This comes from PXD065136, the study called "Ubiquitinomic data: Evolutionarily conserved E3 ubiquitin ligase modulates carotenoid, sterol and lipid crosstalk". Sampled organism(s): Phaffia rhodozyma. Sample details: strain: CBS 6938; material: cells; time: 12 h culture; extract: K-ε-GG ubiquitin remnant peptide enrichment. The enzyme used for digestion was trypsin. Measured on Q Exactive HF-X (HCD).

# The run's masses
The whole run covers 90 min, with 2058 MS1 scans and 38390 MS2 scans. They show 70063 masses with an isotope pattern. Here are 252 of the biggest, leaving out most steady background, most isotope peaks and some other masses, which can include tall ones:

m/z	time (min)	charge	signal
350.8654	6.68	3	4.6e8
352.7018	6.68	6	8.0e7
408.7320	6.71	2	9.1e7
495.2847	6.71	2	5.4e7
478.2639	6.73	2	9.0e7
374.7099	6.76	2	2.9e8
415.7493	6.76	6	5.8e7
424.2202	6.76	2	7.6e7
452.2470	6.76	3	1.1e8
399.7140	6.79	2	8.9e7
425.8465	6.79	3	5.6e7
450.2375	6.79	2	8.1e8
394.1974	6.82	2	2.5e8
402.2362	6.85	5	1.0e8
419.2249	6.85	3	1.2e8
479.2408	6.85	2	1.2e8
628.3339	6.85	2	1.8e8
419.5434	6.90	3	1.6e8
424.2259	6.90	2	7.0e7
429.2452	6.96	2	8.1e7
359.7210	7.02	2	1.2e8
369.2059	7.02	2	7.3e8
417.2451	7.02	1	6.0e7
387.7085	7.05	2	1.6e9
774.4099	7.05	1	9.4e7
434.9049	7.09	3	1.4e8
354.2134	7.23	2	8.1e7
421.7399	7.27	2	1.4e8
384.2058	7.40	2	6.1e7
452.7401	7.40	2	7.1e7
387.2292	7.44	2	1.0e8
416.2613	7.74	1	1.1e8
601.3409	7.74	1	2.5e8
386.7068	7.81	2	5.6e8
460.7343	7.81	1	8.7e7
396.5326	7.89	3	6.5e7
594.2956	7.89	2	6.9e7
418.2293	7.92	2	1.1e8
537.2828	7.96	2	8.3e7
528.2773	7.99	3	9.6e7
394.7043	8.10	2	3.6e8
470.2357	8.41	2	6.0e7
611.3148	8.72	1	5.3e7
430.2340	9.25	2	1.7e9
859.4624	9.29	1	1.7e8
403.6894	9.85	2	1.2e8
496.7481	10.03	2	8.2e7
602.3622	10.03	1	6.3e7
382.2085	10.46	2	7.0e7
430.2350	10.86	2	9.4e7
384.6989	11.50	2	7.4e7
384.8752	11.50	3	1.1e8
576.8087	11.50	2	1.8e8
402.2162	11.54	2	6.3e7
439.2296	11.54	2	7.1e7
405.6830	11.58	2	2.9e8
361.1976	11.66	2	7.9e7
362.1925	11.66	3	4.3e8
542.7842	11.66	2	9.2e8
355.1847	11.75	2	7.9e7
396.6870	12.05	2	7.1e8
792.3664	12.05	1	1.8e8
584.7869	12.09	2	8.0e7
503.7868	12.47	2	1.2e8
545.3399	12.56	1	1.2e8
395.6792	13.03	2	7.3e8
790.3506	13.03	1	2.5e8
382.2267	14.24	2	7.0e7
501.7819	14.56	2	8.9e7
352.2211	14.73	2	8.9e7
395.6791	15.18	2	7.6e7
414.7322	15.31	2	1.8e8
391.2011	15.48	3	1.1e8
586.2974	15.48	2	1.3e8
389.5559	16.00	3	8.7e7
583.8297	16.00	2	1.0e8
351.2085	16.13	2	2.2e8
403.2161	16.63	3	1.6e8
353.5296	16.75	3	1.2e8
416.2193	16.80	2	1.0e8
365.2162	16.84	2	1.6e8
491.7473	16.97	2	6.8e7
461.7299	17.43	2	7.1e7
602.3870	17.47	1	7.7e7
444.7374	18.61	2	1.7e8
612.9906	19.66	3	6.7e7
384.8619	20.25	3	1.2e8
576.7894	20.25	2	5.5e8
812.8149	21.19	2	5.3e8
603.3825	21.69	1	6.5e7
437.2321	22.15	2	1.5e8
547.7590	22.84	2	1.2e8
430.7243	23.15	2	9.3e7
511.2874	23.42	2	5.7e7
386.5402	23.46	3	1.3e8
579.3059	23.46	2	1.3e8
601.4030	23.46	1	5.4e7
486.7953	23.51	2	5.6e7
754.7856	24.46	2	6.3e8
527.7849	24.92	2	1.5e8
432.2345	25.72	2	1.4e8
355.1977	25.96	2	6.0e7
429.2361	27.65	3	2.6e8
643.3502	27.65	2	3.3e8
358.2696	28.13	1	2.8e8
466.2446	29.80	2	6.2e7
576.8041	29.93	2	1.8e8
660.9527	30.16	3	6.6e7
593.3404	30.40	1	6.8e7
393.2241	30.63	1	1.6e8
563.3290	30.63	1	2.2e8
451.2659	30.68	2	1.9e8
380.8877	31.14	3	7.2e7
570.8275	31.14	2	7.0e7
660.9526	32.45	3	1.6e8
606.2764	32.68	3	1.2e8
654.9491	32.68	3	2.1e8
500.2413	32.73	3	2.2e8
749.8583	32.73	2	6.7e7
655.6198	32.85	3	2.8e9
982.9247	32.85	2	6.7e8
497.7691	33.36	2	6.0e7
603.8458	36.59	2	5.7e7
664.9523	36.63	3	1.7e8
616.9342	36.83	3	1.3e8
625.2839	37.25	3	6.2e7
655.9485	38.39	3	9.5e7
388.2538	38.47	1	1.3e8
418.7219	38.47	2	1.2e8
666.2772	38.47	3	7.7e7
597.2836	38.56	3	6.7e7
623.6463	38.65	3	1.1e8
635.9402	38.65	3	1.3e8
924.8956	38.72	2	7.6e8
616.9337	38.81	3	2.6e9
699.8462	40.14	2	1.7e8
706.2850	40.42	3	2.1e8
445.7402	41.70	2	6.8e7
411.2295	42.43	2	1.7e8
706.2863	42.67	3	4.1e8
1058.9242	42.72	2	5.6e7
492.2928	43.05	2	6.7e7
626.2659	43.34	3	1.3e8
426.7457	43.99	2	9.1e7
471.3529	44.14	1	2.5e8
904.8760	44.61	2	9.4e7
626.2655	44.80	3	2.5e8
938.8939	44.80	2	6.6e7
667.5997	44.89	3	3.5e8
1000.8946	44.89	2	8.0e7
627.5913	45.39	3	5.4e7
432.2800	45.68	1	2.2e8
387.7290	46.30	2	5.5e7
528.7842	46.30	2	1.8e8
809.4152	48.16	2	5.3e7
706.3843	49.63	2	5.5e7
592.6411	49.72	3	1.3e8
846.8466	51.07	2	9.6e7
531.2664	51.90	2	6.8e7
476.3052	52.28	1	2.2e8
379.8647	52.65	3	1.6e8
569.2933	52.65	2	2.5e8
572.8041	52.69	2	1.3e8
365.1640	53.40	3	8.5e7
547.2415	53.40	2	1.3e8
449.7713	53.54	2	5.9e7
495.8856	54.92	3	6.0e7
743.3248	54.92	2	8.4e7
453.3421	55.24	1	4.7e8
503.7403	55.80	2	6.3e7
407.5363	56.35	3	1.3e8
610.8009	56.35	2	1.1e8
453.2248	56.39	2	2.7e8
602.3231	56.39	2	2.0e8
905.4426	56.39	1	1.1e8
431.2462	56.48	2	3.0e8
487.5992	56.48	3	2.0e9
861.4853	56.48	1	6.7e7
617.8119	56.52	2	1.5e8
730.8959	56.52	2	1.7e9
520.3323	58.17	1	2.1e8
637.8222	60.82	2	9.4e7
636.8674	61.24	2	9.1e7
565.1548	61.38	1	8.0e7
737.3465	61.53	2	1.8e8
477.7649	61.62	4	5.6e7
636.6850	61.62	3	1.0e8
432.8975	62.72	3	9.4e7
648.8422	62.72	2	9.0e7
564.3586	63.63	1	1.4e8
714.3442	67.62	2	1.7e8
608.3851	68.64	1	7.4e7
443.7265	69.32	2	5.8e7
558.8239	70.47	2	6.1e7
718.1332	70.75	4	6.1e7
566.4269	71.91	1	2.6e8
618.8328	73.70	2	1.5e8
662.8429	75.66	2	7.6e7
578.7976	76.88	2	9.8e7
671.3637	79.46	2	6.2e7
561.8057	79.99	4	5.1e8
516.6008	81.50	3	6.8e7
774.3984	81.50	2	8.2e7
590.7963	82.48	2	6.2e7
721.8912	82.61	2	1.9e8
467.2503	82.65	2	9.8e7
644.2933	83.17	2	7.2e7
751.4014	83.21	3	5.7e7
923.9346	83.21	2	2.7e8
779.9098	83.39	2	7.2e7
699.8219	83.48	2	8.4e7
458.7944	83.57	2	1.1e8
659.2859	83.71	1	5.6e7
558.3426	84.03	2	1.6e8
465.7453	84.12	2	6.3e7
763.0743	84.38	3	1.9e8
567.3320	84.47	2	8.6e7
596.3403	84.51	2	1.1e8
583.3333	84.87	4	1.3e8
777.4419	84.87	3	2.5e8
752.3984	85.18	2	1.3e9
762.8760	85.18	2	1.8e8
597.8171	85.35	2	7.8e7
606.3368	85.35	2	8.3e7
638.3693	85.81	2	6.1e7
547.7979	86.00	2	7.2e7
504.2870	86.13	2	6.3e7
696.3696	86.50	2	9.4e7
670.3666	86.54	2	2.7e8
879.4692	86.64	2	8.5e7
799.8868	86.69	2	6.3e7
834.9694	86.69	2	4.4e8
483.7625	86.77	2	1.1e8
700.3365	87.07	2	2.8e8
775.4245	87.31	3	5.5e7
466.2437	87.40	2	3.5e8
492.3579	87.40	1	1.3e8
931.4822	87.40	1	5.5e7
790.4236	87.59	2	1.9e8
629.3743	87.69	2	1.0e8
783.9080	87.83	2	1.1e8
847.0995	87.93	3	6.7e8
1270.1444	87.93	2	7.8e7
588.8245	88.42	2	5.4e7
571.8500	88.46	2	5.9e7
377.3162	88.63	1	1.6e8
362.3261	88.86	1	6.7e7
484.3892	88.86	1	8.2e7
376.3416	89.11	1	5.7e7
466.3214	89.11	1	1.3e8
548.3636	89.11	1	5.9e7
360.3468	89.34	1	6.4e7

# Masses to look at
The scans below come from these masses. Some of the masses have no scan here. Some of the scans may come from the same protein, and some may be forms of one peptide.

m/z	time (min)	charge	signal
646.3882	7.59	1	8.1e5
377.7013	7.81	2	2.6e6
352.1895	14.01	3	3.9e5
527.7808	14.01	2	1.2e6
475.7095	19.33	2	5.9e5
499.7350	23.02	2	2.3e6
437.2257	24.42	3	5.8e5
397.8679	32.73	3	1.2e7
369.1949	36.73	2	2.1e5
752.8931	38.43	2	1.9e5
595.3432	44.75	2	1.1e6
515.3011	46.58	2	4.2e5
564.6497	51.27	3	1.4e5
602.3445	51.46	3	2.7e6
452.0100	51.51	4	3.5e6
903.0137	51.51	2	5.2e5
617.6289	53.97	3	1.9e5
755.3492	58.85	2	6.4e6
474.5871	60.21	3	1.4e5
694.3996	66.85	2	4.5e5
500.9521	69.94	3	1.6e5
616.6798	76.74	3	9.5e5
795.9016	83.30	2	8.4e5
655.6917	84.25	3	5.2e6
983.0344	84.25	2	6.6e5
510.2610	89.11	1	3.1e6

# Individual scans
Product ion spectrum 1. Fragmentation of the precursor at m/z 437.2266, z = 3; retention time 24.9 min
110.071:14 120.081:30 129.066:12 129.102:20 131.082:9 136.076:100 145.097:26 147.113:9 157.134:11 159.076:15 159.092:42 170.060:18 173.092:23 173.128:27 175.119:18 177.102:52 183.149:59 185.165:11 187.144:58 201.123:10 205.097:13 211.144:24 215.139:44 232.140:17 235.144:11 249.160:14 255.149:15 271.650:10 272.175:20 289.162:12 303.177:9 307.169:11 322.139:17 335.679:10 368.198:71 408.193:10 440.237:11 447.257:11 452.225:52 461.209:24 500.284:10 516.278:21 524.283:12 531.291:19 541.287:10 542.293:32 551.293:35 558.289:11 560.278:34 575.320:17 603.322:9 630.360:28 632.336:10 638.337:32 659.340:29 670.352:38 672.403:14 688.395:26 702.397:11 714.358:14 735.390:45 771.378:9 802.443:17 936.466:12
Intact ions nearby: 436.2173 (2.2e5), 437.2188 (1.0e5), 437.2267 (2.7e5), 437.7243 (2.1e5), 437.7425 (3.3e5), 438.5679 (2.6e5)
Likeliest peptide: PLYSNPPTHGAR (99%)
Protein: aspartate transaminase (A0A0F7SQP0, Phaffia rhodozyma)
Annotated peaks:
175.119 → y1
303.177 → y3
440.237 → y4
541.287 → y5
638.337 → y6
735.390 → y7
368.198 → y7²⁺
936.466 → y9
211.144 → b2
183.149 → a2
110.071 → imm(H)
136.076 → imm(Y)

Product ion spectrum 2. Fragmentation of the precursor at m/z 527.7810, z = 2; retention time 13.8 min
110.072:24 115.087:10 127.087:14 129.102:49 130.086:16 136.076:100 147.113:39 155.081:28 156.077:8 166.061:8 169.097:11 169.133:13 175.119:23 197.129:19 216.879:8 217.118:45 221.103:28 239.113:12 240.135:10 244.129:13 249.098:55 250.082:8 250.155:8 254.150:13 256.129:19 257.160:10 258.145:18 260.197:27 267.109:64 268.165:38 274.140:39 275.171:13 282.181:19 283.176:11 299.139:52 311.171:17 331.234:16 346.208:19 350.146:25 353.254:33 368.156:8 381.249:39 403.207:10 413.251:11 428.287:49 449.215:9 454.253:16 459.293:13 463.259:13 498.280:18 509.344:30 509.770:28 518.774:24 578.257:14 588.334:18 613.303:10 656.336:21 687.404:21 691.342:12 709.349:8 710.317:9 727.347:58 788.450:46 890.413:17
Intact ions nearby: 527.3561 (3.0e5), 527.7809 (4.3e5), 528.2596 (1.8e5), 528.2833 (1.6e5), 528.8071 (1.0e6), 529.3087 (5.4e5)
Likeliest peptide: EHTVELAQK (99%)
Protein: aspartate transaminase (A0A0F7SQP0, Phaffia rhodozyma)
Annotated peaks:
147.113 → y1
275.171 → y2
346.208 → y3
459.293 → y4
588.334 → y5
687.404 → y6
788.450 → y7
463.259 → y8²⁺
267.109 → b2
368.156 → b3
709.349 → b6
129.102 → y1-H2O
130.086 → y1-NH3
257.160 → y2-H2O
258.145 → y2-NH3
454.253 → y8-H2O²⁺
249.098 → b2-H2O
350.146 → b3-H2O
449.215 → b4-H2O
578.257 → b5-H2O
691.342 → b6-H2O
239.113 → a2
518.774 → prec-H2O²⁺
110.072 → imm(H)

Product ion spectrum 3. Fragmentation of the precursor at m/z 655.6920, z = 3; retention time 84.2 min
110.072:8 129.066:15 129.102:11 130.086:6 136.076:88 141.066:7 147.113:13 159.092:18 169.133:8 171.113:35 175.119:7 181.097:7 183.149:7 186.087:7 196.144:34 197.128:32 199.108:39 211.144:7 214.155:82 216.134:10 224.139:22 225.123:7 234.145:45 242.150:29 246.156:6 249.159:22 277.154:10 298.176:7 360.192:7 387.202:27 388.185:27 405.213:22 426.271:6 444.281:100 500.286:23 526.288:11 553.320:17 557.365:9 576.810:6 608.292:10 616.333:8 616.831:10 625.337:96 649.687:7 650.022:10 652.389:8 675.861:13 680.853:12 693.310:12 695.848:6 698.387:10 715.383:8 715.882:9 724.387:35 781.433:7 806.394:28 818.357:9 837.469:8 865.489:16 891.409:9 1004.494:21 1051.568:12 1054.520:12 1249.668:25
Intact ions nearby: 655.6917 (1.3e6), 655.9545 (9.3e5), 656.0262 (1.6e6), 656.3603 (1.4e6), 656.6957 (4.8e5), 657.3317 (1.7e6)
Likeliest peptide: QIYLPTPTWGNHIPISK (99%)
Protein: aspartate transaminase (A0A0F7SQP0, Phaffia rhodozyma)
Annotated peaks:
147.113 → y1
234.145 → y2
444.281 → y4
557.365 → y5
865.489 → y8
1051.568 → y9
526.288 → y9²⁺
576.810 → y10²⁺
1249.668 → y11
625.337 → y11²⁺
675.861 → y12²⁺
724.387 → y13²⁺
242.150 → b2
405.213 → b3
129.102 → y1-H2O
130.086 → y1-NH3
216.134 → y2-H2O
426.271 → y4-H2O
616.333 → y11-H2O²⁺
715.383 → y13-H2O²⁺
224.139 → b2-H2O
225.123 → b2-NH3
387.202 → b3-H2O
388.185 → b3-NH3
500.286 → b4-H2O
698.387 → b6-H2O
695.848 → b12-H2O²⁺
214.155 → a2
649.687 → prec-H2O³⁺
171.113 → int. PT-CO
181.097 → int. PT-H2O
183.149 → int. LP-CO
199.108 → int. PT
211.144 → int. LP
249.159 → int. IY-CO
277.154 → int. IY
298.176 → int. PIS
693.310 → int. PTWGNH
110.072 → imm(H)
136.076 → imm(Y)
159.092 → imm(W)
616.831 → y11-H2O²⁺ isotope
650.022 → prec-H2O³⁺ isotope
715.882 → y13-H2O²⁺ isotope
Another precursor seems to contribute: GGAGSGGGSC[Carbamidomethyl]YGC[Carbamidomethyl]GQVGHLAR [z=3] - y1 175.119, b3 186.087, y2 246.156, y5 553.320, y6 652.389, y8 837.469, y10 1054.520

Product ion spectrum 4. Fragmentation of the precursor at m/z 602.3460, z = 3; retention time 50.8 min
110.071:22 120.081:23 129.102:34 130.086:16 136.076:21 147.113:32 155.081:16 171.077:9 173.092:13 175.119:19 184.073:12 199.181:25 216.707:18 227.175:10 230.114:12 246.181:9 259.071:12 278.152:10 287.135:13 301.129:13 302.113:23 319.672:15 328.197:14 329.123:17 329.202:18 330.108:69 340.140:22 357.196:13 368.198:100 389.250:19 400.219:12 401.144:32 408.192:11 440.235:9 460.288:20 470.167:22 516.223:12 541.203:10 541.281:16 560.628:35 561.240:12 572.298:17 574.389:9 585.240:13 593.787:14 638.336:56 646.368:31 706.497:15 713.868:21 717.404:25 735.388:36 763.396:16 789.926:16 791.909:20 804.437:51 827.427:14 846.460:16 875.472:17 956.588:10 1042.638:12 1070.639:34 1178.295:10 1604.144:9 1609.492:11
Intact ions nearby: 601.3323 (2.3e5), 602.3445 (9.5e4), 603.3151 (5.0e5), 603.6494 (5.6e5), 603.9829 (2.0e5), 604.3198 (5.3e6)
Relative to scan 1, the neutral mass is about 495.36 Da heavier. The peaks in common include that scan's y1, y4, y5, y6, y7 and y7²⁺. Shifted by that mass: that scan's b2 to 706.497 (b6 here).
Likeliest peptide: IIIRPLYSNPPTHGAR (99%)
Protein: aspartate transaminase (A0A0F7SQP0, Phaffia rhodozyma)
Annotated peaks:
175.119 → y1
440.235 → y4
541.281 → y5
638.336 → y6
319.672 → y6²⁺
735.388 → y7
368.198 → y7²⁺
789.926 → y14²⁺
846.460 → y15²⁺
227.175 → b2
706.497 → b6
956.588 → b8
1070.639 → b9
199.181 → a2
1042.638 → a9
110.071 → imm(H)
136.076 → imm(Y)

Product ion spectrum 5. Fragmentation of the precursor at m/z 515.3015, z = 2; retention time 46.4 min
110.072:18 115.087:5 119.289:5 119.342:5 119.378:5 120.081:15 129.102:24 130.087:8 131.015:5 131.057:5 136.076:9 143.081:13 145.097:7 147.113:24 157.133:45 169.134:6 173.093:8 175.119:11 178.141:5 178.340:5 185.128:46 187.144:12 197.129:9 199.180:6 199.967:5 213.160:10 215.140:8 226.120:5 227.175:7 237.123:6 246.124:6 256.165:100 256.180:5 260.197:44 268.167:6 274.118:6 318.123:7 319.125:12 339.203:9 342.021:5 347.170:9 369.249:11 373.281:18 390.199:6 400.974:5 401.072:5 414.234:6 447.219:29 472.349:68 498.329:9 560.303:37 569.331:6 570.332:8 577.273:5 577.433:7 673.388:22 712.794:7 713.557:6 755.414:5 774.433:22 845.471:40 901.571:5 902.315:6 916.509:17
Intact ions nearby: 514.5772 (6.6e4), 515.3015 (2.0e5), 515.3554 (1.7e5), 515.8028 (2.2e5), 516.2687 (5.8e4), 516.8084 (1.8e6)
Likeliest peptide: LAATILGNEK (99%)
Protein: aspartate transaminase (A0A0F7SQP0, Phaffia rhodozyma)
Annotated peaks:
147.113 → y1
390.199 → y3
447.219 → y4
560.303 → y5
673.388 → y6
774.433 → y7
845.471 → y8
916.509 → y9
185.128 → b2
256.165 → b3
129.102 → y1-H2O
130.087 → y1-NH3
414.234 → y8-H2O²⁺
339.203 → b4-H2O
157.133 → a2
115.087 → int. AA-CO
143.081 → int. AA
145.097 → int. AT-CO
173.093 → int. AT
187.144 → int. TI-CO
197.129 → int. TI-H2O
199.180 → int. IL-CO
215.140 → int. TI
227.175 → int. IL

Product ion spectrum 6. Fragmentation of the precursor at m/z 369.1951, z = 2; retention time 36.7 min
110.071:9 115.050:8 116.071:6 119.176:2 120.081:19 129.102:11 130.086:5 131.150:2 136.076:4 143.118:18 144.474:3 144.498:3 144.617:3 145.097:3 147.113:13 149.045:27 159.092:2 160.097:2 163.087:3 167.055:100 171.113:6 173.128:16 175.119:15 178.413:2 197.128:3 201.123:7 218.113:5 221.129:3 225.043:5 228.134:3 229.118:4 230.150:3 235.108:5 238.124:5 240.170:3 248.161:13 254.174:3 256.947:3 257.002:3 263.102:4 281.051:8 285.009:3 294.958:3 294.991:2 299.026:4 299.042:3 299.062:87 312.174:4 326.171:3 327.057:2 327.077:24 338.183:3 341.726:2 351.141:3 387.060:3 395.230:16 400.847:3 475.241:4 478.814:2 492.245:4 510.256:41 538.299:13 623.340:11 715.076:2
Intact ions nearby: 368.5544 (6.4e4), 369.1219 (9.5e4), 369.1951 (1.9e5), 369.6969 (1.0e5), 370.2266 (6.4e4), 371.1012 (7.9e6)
Likeliest peptide: GLGDFTK (95%)
Protein: aspartate transaminase (A0A0F7SQP0, Phaffia rhodozyma)
Annotated peaks:
147.113 → y1
248.161 → y2
395.230 → y3
510.256 → y4
171.113 → b2
228.134 → b3
129.102 → y1-H2O
130.086 → y1-NH3
230.150 → y2-H2O
492.245 → y4-H2O
143.118 → a2
120.081 → imm(F)

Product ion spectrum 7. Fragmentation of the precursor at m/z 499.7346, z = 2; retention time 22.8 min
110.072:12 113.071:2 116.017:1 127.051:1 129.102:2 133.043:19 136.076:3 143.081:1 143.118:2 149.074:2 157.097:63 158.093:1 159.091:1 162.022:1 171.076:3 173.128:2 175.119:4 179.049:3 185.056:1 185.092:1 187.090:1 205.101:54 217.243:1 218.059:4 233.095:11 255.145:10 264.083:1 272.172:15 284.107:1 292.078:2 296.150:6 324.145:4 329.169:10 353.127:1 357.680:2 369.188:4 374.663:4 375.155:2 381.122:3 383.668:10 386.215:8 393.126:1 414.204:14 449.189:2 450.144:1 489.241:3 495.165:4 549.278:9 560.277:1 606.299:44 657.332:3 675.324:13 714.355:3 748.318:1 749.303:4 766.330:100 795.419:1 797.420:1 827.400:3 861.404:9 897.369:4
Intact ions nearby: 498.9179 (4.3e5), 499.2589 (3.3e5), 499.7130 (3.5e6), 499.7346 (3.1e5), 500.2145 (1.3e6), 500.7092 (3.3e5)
Likeliest peptide: HWGC[Carbamidomethyl]VSPR (90%)
Protein: Zf-parp-domain-containing protein (A0A0F7SHR2, Phaffia rhodozyma)
Annotated peaks:
175.119 → y1
272.172 → y2
675.324 → y6
861.404 → y7
324.145 → b2
158.093 → y1-NH3
255.145 → y2-NH3
296.150 → a2
110.072 → imm(H)
133.043 → imm(C(cam))
159.091 → imm(W)
Another precursor seems to contribute: TMC[Carbamidomethyl]GYNPR [z=2] - b2 233.095, y3 386.215, b3 393.126, b4 450.144, y4 549.278, y5 606.299, y6 766.330, y7 897.369

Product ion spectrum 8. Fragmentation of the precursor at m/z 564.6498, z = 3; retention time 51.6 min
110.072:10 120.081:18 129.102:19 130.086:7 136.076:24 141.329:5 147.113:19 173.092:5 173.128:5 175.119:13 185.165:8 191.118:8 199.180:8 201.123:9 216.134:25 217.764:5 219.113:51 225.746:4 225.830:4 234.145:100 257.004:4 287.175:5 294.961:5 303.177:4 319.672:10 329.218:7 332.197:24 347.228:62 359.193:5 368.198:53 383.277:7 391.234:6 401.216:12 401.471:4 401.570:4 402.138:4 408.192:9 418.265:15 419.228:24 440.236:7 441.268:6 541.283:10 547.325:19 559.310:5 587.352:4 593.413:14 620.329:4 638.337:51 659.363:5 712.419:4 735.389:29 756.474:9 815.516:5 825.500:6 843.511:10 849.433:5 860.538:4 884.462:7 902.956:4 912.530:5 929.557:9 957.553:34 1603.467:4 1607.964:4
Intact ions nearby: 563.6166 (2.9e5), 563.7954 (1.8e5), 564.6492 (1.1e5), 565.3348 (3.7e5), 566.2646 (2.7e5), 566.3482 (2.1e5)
Against scan 4, the neutral mass is about 113.09 Da lighter. Recurring here: that scan's y1, y4, y5, y6, y6²⁺, y7 and y7²⁺. Moved by the same mass: that scan's b6 to 593.413 (b5 here), b8 to 843.511 (b7 here), b9 to 957.553 (b8 here).
Likeliest peptide: IIRPLYSNPPTHGAR (99%)
Protein: aspartate transaminase (A0A0F7SQP0, Phaffia rhodozyma)
Annotated peaks:
175.119 → y1
303.177 → y3
440.236 → y4
541.283 → y5
638.337 → y6
319.672 → y6²⁺
735.389 → y7
368.198 → y7²⁺
849.433 → y8
383.277 → b3
593.413 → b5
756.474 → b6
843.511 → b7
957.553 → b8
620.329 → y6-H2O
359.193 → y7-H2O²⁺
825.500 → b7-H2O
199.180 → a2
815.516 → a7
929.557 → a8
110.072 → imm(H)
136.076 → imm(Y)

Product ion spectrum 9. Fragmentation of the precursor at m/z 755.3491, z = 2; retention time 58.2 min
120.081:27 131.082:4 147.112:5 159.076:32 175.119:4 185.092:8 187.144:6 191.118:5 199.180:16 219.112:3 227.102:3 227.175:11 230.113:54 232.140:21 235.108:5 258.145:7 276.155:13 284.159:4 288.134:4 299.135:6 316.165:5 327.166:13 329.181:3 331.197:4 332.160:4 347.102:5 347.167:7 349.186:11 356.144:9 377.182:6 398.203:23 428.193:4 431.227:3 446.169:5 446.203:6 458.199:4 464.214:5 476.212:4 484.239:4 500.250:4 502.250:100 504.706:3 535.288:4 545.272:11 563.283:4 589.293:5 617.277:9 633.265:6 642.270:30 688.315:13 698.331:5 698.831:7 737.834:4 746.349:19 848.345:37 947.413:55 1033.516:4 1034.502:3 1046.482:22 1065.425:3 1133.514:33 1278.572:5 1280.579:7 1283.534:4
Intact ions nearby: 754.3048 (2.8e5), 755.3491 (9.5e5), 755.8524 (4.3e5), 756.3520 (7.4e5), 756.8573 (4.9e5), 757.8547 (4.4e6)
Likeliest peptide: TGAFSVVC[Carbamidomethyl]ADPEEK (99%)
Protein: aspartate transaminase (A0A0F7SQP0, Phaffia rhodozyma)
Annotated peaks:
147.112 → y1
276.155 → y2
502.250 → y4
617.277 → y5
688.315 → y6
848.345 → y7
947.413 → y8
1046.482 → y9
1133.514 → y10
1280.579 → y11
159.076 → b2
230.113 → b3
377.182 → b4
464.214 → b5
563.283 → b6
258.145 → y2-H2O
484.239 → y4-H2O
446.203 → b5-H2O
545.272 → b6-H2O
131.082 → a2
349.186 → a4
535.288 → a6
746.349 → prec-H2O²⁺
191.118 → int. AF-CO
219.112 → int. AF
227.102 → int. PE
235.108 → int. FS
347.102 → int. C[Carbamidomethyl]AD
356.144 → int. PEE
446.169 → int. VC[Carbamidomethyl]AD
120.081 → imm(F)

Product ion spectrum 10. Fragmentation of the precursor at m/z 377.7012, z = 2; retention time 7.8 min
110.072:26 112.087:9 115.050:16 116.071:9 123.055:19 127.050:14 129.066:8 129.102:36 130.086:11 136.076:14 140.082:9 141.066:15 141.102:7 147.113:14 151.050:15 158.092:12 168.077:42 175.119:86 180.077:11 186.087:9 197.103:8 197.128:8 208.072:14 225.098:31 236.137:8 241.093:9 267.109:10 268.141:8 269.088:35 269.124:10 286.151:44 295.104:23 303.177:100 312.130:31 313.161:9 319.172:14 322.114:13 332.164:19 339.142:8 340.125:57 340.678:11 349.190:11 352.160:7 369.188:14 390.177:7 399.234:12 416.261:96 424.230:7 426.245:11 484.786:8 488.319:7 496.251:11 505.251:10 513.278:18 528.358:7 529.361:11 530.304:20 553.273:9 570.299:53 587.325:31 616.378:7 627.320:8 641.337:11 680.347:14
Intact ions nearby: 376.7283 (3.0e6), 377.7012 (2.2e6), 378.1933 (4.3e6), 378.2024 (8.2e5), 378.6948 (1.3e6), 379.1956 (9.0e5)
Likeliest peptide: none found

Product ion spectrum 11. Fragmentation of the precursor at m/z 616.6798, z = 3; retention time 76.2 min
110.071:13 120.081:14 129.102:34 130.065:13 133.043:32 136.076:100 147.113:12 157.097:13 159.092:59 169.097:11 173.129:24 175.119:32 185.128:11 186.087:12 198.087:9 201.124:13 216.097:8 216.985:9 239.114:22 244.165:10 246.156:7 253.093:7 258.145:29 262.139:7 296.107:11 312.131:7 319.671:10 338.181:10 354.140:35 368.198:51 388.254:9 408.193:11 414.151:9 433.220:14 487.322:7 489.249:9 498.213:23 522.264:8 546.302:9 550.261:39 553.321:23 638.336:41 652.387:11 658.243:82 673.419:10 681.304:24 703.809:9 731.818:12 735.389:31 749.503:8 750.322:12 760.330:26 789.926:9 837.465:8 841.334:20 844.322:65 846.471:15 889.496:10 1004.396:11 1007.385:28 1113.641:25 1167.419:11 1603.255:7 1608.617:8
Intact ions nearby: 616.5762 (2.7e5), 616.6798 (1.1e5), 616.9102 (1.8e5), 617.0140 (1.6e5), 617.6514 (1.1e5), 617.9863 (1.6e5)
Likeliest peptide: [Carbamyl]-IIIRPLYSNPPTHGAR (40%)
Protein: aspartate transaminase (A0A0F7SQP0, Phaffia rhodozyma), if the peptide is right
Annotated peaks:
175.119 → y1
246.156 → y2
638.336 → y6
319.671 → y6²⁺
735.389 → y7
368.198 → y7²⁺
789.926 → y14²⁺
846.471 → y15²⁺
157.097 → b1
749.503 → b6
1113.641 → b9
837.465 → b15²⁺
262.139 → y5-H2O²⁺
129.102 → a1
433.220 → int. PPTH
110.071 → imm(H)
136.076 → imm(Y)

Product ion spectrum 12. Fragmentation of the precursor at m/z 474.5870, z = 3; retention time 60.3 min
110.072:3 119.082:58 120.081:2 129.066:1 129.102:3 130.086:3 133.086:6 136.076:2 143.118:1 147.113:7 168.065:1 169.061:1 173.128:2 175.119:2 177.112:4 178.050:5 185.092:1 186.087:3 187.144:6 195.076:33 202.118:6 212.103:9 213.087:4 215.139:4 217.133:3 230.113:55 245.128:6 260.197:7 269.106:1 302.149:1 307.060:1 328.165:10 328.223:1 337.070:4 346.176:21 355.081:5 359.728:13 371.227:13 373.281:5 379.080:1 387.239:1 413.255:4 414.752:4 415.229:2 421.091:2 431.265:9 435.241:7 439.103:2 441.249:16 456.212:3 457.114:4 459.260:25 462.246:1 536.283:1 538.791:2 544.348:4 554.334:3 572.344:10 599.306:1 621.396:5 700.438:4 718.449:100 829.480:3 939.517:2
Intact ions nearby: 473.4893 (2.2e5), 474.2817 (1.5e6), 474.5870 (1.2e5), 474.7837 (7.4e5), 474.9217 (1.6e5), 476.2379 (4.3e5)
Likeliest peptide: TLMHGIGIHTWR (90%)
Protein: CCZ1/INTU/HSP4 first Longin domain-containing protein (A0A0F7SN83, Phaffia rhodozyma)
Annotated peaks:
175.119 → y1
462.246 → y3
599.306 → y4
939.517 → y8
538.791 → y9²⁺
215.139 → b2
346.176 → b3
328.165 → b3-H2O
187.144 → a2
110.072 → imm(H)

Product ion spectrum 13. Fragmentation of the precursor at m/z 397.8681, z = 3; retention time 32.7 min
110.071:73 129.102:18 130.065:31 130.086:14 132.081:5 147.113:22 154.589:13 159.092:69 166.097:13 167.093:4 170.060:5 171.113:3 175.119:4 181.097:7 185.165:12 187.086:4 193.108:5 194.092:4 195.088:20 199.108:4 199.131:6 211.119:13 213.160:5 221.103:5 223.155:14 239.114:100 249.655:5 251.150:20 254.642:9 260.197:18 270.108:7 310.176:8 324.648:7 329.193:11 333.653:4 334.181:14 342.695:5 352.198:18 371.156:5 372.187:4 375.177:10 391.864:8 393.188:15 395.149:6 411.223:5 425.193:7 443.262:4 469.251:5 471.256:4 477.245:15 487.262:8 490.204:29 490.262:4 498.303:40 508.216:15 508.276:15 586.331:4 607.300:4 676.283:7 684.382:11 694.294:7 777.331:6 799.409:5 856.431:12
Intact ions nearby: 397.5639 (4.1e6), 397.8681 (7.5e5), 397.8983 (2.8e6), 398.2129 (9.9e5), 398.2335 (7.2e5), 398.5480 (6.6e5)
Likeliest peptide: HTPGDWTHIK (99%)
Protein: aspartate transaminase (A0A0F7SQP0, Phaffia rhodozyma)
Annotated peaks:
147.113 → y1
260.197 → y2
199.131 → y3²⁺
498.303 → y4
249.655 → y4²⁺
684.382 → y5
342.695 → y5²⁺
799.409 → y6
856.431 → y7
477.245 → y8²⁺
239.114 → b2
393.188 → b4
508.216 → b5
694.294 → b6
129.102 → y1-H2O
130.086 → y1-NH3
334.181 → y5-NH3²⁺
221.103 → b2-H2O
375.177 → b4-H2O
490.204 → b5-H2O
676.283 → b6-H2O
777.331 → b7-H2O
211.119 → a2
391.864 → prec-H2O³⁺
171.113 → int. TP-CO
181.097 → int. TP-H2O
199.108 → int. TP
223.155 → int. HI-CO
251.150 → int. HI
270.108 → int. PGD
352.198 → int. THI
371.156 → int. TPGD
425.193 → int. WTH
110.071 → imm(H)
159.092 → imm(W)
Another precursor seems to contribute: C[Carbamidomethyl]PHIVVGTPGR [z=3] - y1 175.119, y3 329.193, b3 395.149, y5 487.262, y6 586.331, b5 607.300

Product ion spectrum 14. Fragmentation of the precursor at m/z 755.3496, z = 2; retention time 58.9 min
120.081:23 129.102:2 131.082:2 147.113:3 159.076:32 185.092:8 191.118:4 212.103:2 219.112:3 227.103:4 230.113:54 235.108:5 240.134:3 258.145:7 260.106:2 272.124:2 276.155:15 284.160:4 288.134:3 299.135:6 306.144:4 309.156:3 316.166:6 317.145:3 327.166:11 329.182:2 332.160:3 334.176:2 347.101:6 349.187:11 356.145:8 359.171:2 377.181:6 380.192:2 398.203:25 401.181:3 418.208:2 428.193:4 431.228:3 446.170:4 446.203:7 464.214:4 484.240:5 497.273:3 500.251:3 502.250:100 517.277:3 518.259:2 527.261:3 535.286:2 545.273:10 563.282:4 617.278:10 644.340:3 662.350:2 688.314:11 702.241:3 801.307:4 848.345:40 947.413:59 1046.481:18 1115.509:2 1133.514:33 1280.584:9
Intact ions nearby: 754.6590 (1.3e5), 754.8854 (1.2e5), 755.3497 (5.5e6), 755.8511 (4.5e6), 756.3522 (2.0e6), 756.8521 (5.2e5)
Same precursor as scan 9. Recurring here: scan 9's y4, y5, y6, y7, y8, y9, y10 and y11.
Likeliest peptide: TGAFSVVC[Carbamidomethyl]ADPEEK (99%)
Protein: aspartate transaminase (A0A0F7SQP0, Phaffia rhodozyma)
Annotated peaks:
147.113 → y1
276.155 → y2
502.250 → y4
617.278 → y5
688.314 → y6
848.345 → y7
947.413 → y8
1046.481 → y9
1133.514 → y10
1280.584 → y11
159.076 → b2
230.113 → b3
377.181 → b4
464.214 → b5
563.282 → b6
662.350 → b7
129.102 → y1-H2O
258.145 → y2-H2O
484.240 → y4-H2O
1115.509 → y10-H2O
212.103 → b3-H2O
359.171 → b4-H2O
446.203 → b5-H2O
545.273 → b6-H2O
644.340 → b7-H2O
131.082 → a2
349.187 → a4
535.286 → a6
191.118 → int. AF-CO
219.112 → int. AF
227.103 → int. PE
235.108 → int. FS
260.106 → int. VC[Carbamidomethyl]
288.134 → int. AFS-H2O
306.144 → int. AFS
316.166 → int. FSV-H2O
334.176 → int. FSV
347.101 → int. C[Carbamidomethyl]AD
356.145 → int. PEE
446.170 → int. VC[Carbamidomethyl]AD
120.081 → imm(F)

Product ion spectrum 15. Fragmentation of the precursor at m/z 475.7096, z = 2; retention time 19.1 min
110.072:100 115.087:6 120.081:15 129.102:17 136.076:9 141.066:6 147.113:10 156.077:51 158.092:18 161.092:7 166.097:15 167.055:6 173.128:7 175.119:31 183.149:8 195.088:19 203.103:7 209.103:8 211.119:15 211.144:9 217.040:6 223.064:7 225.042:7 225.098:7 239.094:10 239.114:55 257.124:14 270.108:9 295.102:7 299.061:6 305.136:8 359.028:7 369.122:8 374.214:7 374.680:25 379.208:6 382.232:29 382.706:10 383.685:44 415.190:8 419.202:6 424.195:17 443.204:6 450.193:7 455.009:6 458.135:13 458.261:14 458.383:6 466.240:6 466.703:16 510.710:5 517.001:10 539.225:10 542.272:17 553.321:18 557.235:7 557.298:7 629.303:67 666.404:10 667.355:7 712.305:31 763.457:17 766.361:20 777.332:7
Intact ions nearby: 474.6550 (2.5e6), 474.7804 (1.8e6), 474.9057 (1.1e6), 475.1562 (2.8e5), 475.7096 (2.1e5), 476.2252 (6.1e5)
Relative to scan 13, this peptide measures about 241.18 Da lighter. Shared peaks include scan 13's b2. Moved by the same mass: scan 13's y4 to 257.124 (y2 here), y5 to 443.204 (y3 here).
Likeliest peptide: HTPGDWTH (90%)
Protein: aspartate transaminase (A0A0F7SQP0, Phaffia rhodozyma)
Annotated peaks:
156.077 → y1
257.124 → y2
443.204 → y3
712.305 → y6
239.114 → b2
777.332 → b7-H2O
211.119 → a2
466.703 → prec-H2O²⁺
270.108 → int. PGD
557.235 → int. PGDWT
110.072 → imm(H)

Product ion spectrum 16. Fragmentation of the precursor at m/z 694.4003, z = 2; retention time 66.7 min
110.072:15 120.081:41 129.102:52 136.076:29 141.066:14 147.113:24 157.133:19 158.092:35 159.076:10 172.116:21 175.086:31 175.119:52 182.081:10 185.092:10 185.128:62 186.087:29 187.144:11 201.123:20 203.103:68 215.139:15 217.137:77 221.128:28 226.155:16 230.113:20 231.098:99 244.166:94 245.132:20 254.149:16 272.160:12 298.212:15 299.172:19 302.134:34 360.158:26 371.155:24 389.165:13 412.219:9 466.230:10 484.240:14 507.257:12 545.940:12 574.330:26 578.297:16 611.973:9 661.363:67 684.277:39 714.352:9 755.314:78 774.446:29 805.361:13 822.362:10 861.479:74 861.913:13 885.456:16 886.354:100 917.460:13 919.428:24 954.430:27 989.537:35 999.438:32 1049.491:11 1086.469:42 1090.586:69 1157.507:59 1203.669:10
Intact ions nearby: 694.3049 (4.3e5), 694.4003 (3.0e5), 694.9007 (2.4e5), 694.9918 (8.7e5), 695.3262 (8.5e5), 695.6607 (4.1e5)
Likeliest peptide: IAITQSISGTGALR (99%)
Protein: aspartate transaminase (A0A0F7SQP0, Phaffia rhodozyma)
Annotated peaks:
175.119 → y1
574.330 → y6
661.363 → y7
774.446 → y8
861.479 → y9
989.537 → y10
1090.586 → y11
1203.669 → y12
185.128 → b2
298.212 → b3
158.092 → y1-NH3
157.133 → a2
230.113 → int. TGA
Another precursor seems to contribute: TEASLMASC[Carbamidomethyl]FDR [z=2] - b2 231.098, b3 302.134, b4 389.165, y5 684.277, y6 755.314, y7 886.354, y8 999.438, y9 1086.469, y10 1157.507

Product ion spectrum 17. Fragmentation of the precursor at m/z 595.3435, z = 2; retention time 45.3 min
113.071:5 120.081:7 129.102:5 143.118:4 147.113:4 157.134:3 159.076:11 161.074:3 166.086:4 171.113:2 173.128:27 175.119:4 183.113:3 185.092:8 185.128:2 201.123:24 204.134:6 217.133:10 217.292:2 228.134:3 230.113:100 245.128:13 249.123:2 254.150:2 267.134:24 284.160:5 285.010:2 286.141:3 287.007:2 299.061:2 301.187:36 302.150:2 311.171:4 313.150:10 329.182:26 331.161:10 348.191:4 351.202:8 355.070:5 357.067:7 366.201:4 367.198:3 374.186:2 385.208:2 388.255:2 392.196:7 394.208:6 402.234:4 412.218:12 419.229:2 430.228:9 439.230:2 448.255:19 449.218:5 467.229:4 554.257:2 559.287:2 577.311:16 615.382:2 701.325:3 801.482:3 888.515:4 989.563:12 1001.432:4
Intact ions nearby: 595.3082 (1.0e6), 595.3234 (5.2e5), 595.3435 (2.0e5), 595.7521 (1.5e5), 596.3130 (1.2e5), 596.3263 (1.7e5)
Likeliest peptide: TVTSSVQVAGIK (99%)
Protein: 5' nucleotidase (A0A0F7SRF0, Phaffia rhodozyma)
Annotated peaks:
147.113 → y1
388.255 → y4
615.382 → y6
801.482 → y8
888.515 → y9
989.563 → y10
201.123 → b2
129.102 → y1-H2O
183.113 → b2-H2O
284.160 → b3-H2O
173.128 → a2

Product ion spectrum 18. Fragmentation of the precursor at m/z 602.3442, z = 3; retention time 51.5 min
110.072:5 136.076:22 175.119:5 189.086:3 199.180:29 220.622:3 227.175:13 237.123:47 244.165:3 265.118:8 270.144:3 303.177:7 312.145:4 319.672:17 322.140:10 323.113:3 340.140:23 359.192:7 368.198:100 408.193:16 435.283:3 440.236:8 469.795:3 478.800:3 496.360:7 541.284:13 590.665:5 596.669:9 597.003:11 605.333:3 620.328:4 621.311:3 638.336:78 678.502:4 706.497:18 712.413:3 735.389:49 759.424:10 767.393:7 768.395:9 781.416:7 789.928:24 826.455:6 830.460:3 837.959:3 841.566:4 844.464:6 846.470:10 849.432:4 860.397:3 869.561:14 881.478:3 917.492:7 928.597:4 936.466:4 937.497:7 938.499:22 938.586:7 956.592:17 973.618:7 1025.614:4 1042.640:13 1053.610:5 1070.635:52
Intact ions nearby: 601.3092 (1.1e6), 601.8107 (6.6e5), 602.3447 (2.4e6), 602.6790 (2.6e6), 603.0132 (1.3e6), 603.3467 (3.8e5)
The same precursor as scan 4. Shared peaks include scan 4's y4, y5, y6, y6²⁺, y7, y7²⁺, y14²⁺ and y15²⁺.
Likeliest peptide: IIIRPLYSNPPTHGAR (99%)
Protein: aspartate transaminase (A0A0F7SQP0, Phaffia rhodozyma)
Annotated peaks:
175.119 → y1
303.177 → y3
440.236 → y4
220.622 → y4²⁺
541.284 → y5
638.336 → y6
319.672 → y6²⁺
735.389 → y7
368.198 → y7²⁺
849.432 → y8
936.466 → y9
789.928 → y14²⁺
846.470 → y15²⁺
227.175 → b2
496.360 → b4
706.497 → b6
869.561 → b7
435.283 → b7²⁺
956.592 → b8
478.800 → b8²⁺
1070.635 → b9
620.328 → y6-H2O
621.311 → y6-NH3
359.192 → y7-H2O²⁺
781.416 → y14-NH3²⁺
837.959 → y15-NH3²⁺
938.586 → b8-H2O
469.795 → b8-H2O²⁺
1053.610 → b9-NH3
199.180 → a2
678.502 → a6
841.566 → a7
928.597 → a8
1042.640 → a9
596.669 → prec-NH3³⁺
110.072 → imm(H)
136.076 → imm(Y)
597.003 → prec-NH3³⁺ isotope

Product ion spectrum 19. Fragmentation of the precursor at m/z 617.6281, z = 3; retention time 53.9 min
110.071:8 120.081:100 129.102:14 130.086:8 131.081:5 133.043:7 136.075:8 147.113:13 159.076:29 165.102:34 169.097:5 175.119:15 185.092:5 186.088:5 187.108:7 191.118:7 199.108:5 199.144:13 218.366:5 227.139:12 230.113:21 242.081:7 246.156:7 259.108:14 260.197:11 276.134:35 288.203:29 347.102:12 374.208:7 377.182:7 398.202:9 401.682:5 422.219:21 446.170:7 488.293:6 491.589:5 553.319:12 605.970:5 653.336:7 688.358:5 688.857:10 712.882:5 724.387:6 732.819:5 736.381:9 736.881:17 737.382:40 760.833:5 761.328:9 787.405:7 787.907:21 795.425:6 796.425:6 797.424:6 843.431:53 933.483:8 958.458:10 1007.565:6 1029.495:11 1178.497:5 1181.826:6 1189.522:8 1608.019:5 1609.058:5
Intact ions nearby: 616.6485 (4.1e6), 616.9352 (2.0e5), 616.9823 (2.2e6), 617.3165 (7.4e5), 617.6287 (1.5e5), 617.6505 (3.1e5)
Relative to scan 14, this peptide measures about 341.18 Da heavier. Recurring here: that scan's b2, b3 and b4. Shifted by that mass: scan 14's y1 to 488.293 (y3 here), y4 to 843.431 (y6 here), y5 to 958.458 (y7 here), y6 to 1029.495 (y8 here), y7 to 1189.522 (y9 here).
Likeliest peptide: TGAFSVVC[Carbamidomethyl]ADPEEK[GG]AR (99%)
Protein: aspartate transaminase (A0A0F7SQP0, Phaffia rhodozyma)
Annotated peaks:
175.119 → y1
246.156 → y2
488.293 → y3
843.431 → y6
422.219 → y6²⁺
958.458 → y7
1029.495 → y8
1189.522 → y9
159.076 → b2
230.113 → b3
377.182 → b4
131.081 → a2
276.134 → int. GAF
347.102 → int. C[Carbamidomethyl]AD
446.170 → int. VC[Carbamidomethyl]AD
120.081 → imm(F)
133.043 → imm(C(cam))

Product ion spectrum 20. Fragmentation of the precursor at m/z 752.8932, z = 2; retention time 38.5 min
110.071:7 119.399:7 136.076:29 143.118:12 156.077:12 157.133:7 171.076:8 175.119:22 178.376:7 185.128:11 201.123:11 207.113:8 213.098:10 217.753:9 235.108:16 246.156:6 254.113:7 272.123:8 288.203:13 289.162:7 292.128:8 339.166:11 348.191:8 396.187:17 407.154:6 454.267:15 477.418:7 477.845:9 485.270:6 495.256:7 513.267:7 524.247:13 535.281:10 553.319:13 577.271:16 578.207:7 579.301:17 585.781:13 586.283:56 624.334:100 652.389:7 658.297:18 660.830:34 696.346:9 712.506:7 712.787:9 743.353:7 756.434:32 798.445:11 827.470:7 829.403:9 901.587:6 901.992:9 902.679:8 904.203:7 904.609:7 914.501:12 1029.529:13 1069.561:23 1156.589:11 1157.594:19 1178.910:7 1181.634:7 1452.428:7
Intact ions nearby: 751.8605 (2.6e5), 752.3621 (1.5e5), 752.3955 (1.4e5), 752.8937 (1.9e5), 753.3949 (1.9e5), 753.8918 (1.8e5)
Likeliest peptide: LAYGADSAPLKENR (99%)
Protein: aspartate transaminase (A0A0F7SQP0, Phaffia rhodozyma)
Annotated peaks:
175.119 → y1
289.162 → y2
756.434 → y6
827.470 → y7
914.501 → y8
1029.529 → y9
1157.594 → y11
579.301 → y11²⁺
660.830 → y12²⁺
696.346 → y13²⁺
185.128 → b2
348.191 → b3
1069.561 → b11-H2O
535.281 → b11-H2O²⁺
157.133 → a2
292.128 → int. AYG
407.154 → int. YGAD
485.270 → int. LKEN
136.076 → imm(Y)

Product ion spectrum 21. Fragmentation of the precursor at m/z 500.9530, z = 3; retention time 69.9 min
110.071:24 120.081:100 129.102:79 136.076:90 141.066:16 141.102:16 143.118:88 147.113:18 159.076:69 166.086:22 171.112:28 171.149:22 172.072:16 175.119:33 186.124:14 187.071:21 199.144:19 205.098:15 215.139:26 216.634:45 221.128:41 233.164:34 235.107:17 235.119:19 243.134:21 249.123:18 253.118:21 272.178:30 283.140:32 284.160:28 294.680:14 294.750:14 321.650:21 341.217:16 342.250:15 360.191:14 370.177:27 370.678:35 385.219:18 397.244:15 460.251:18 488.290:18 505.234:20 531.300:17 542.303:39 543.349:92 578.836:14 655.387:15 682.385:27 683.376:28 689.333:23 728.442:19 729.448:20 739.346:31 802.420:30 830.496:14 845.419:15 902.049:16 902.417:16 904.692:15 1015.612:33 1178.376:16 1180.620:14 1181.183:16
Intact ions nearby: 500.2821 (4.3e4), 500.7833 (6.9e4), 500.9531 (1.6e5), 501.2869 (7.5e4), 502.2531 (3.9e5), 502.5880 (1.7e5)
Likeliest peptide: DANGKPYVLPSVLK (50%)
Protein: aspartate transaminase (A0A0F7SQP0, Phaffia rhodozyma), if the peptide is right
Annotated peaks:
147.113 → y1
543.349 → y5
272.178 → y5²⁺
1015.612 → y9
187.071 → b2
845.419 → b8
129.102 → y1-H2O
215.139 → y4-NH3²⁺
235.107 → b5-NH3²⁺
283.140 → b6-H2O²⁺
159.076 → a2
284.160 → int. PSV
360.191 → int. PYV
397.244 → int. VLPS
136.076 → imm(Y)

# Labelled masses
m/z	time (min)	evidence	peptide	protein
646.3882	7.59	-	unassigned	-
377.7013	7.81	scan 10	unassigned	-
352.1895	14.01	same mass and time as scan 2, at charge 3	EHTVELAQK	aspartate transaminase (A0A0F7SQP0)
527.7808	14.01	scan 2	EHTVELAQK	aspartate transaminase (A0A0F7SQP0)
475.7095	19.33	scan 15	HTPGDWTH	aspartate transaminase (A0A0F7SQP0)
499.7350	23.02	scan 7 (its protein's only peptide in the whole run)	HWGC[Carbamidomethyl]VSPR	Zf-parp-domain-containing protein (A0A0F7SHR2) (rests on one peptide)
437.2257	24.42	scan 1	PLYSNPPTHGAR	aspartate transaminase (A0A0F7SQP0)
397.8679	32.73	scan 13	HTPGDWTHIK	aspartate transaminase (A0A0F7SQP0)
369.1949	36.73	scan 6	GLGDFTK	aspartate transaminase (A0A0F7SQP0)
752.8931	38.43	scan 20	LAYGADSAPLKENR	aspartate transaminase (A0A0F7SQP0)
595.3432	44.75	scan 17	TVTSSVQVAGIK	5' nucleotidase (A0A0F7SRF0)
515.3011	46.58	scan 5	LAATILGNEK	aspartate transaminase (A0A0F7SQP0)
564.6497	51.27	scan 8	IIRPLYSNPPTHGAR	aspartate transaminase (A0A0F7SQP0)
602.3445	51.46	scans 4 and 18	IIIRPLYSNPPTHGAR	aspartate transaminase (A0A0F7SQP0)
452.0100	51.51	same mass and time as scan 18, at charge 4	IIIRPLYSNPPTHGAR	aspartate transaminase (A0A0F7SQP0)
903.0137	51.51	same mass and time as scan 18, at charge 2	IIIRPLYSNPPTHGAR	aspartate transaminase (A0A0F7SQP0)
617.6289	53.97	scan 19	TGAFSVVC[Carbamidomethyl]ADPEEK[GG]AR	aspartate transaminase (A0A0F7SQP0)
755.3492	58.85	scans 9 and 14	TGAFSVVC[Carbamidomethyl]ADPEEK	aspartate transaminase (A0A0F7SQP0)
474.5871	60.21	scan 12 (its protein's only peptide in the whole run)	TLMHGIGIHTWR	CCZ1/INTU/HSP4 first Longin domain-containing protein (A0A0F7SN83) (rests on one peptide)
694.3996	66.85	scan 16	IAITQSISGTGALR	aspartate transaminase (A0A0F7SQP0)
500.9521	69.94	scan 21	DANGKPYVLPSVLK (uncertain)	aspartate transaminase (A0A0F7SQP0), if the peptide is right
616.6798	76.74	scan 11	[Carbamyl]-IIIRPLYSNPPTHGAR (only a guess)	aspartate transaminase (A0A0F7SQP0), if the peptide is right
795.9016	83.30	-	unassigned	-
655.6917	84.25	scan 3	QIYLPTPTWGNHIPISK	aspartate transaminase (A0A0F7SQP0)
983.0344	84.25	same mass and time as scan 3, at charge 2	QIYLPTPTWGNHIPISK	aspartate transaminase (A0A0F7SQP0)
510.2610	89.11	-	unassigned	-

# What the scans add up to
- Scans 1, 2, 3, 4, 5, 6, 8, 9, 13, 14, 15, 16, 18, 19 and 20: 13 peptides of aspartate transaminase (A0A0F7SQP0, Phaffia rhodozyma). These scans cover residues 93-99, 104-131, 146-162, 280-295, 302-327, 358-367 and 381-389 of its 425 residues. Scans 11 and 21 may belong here too.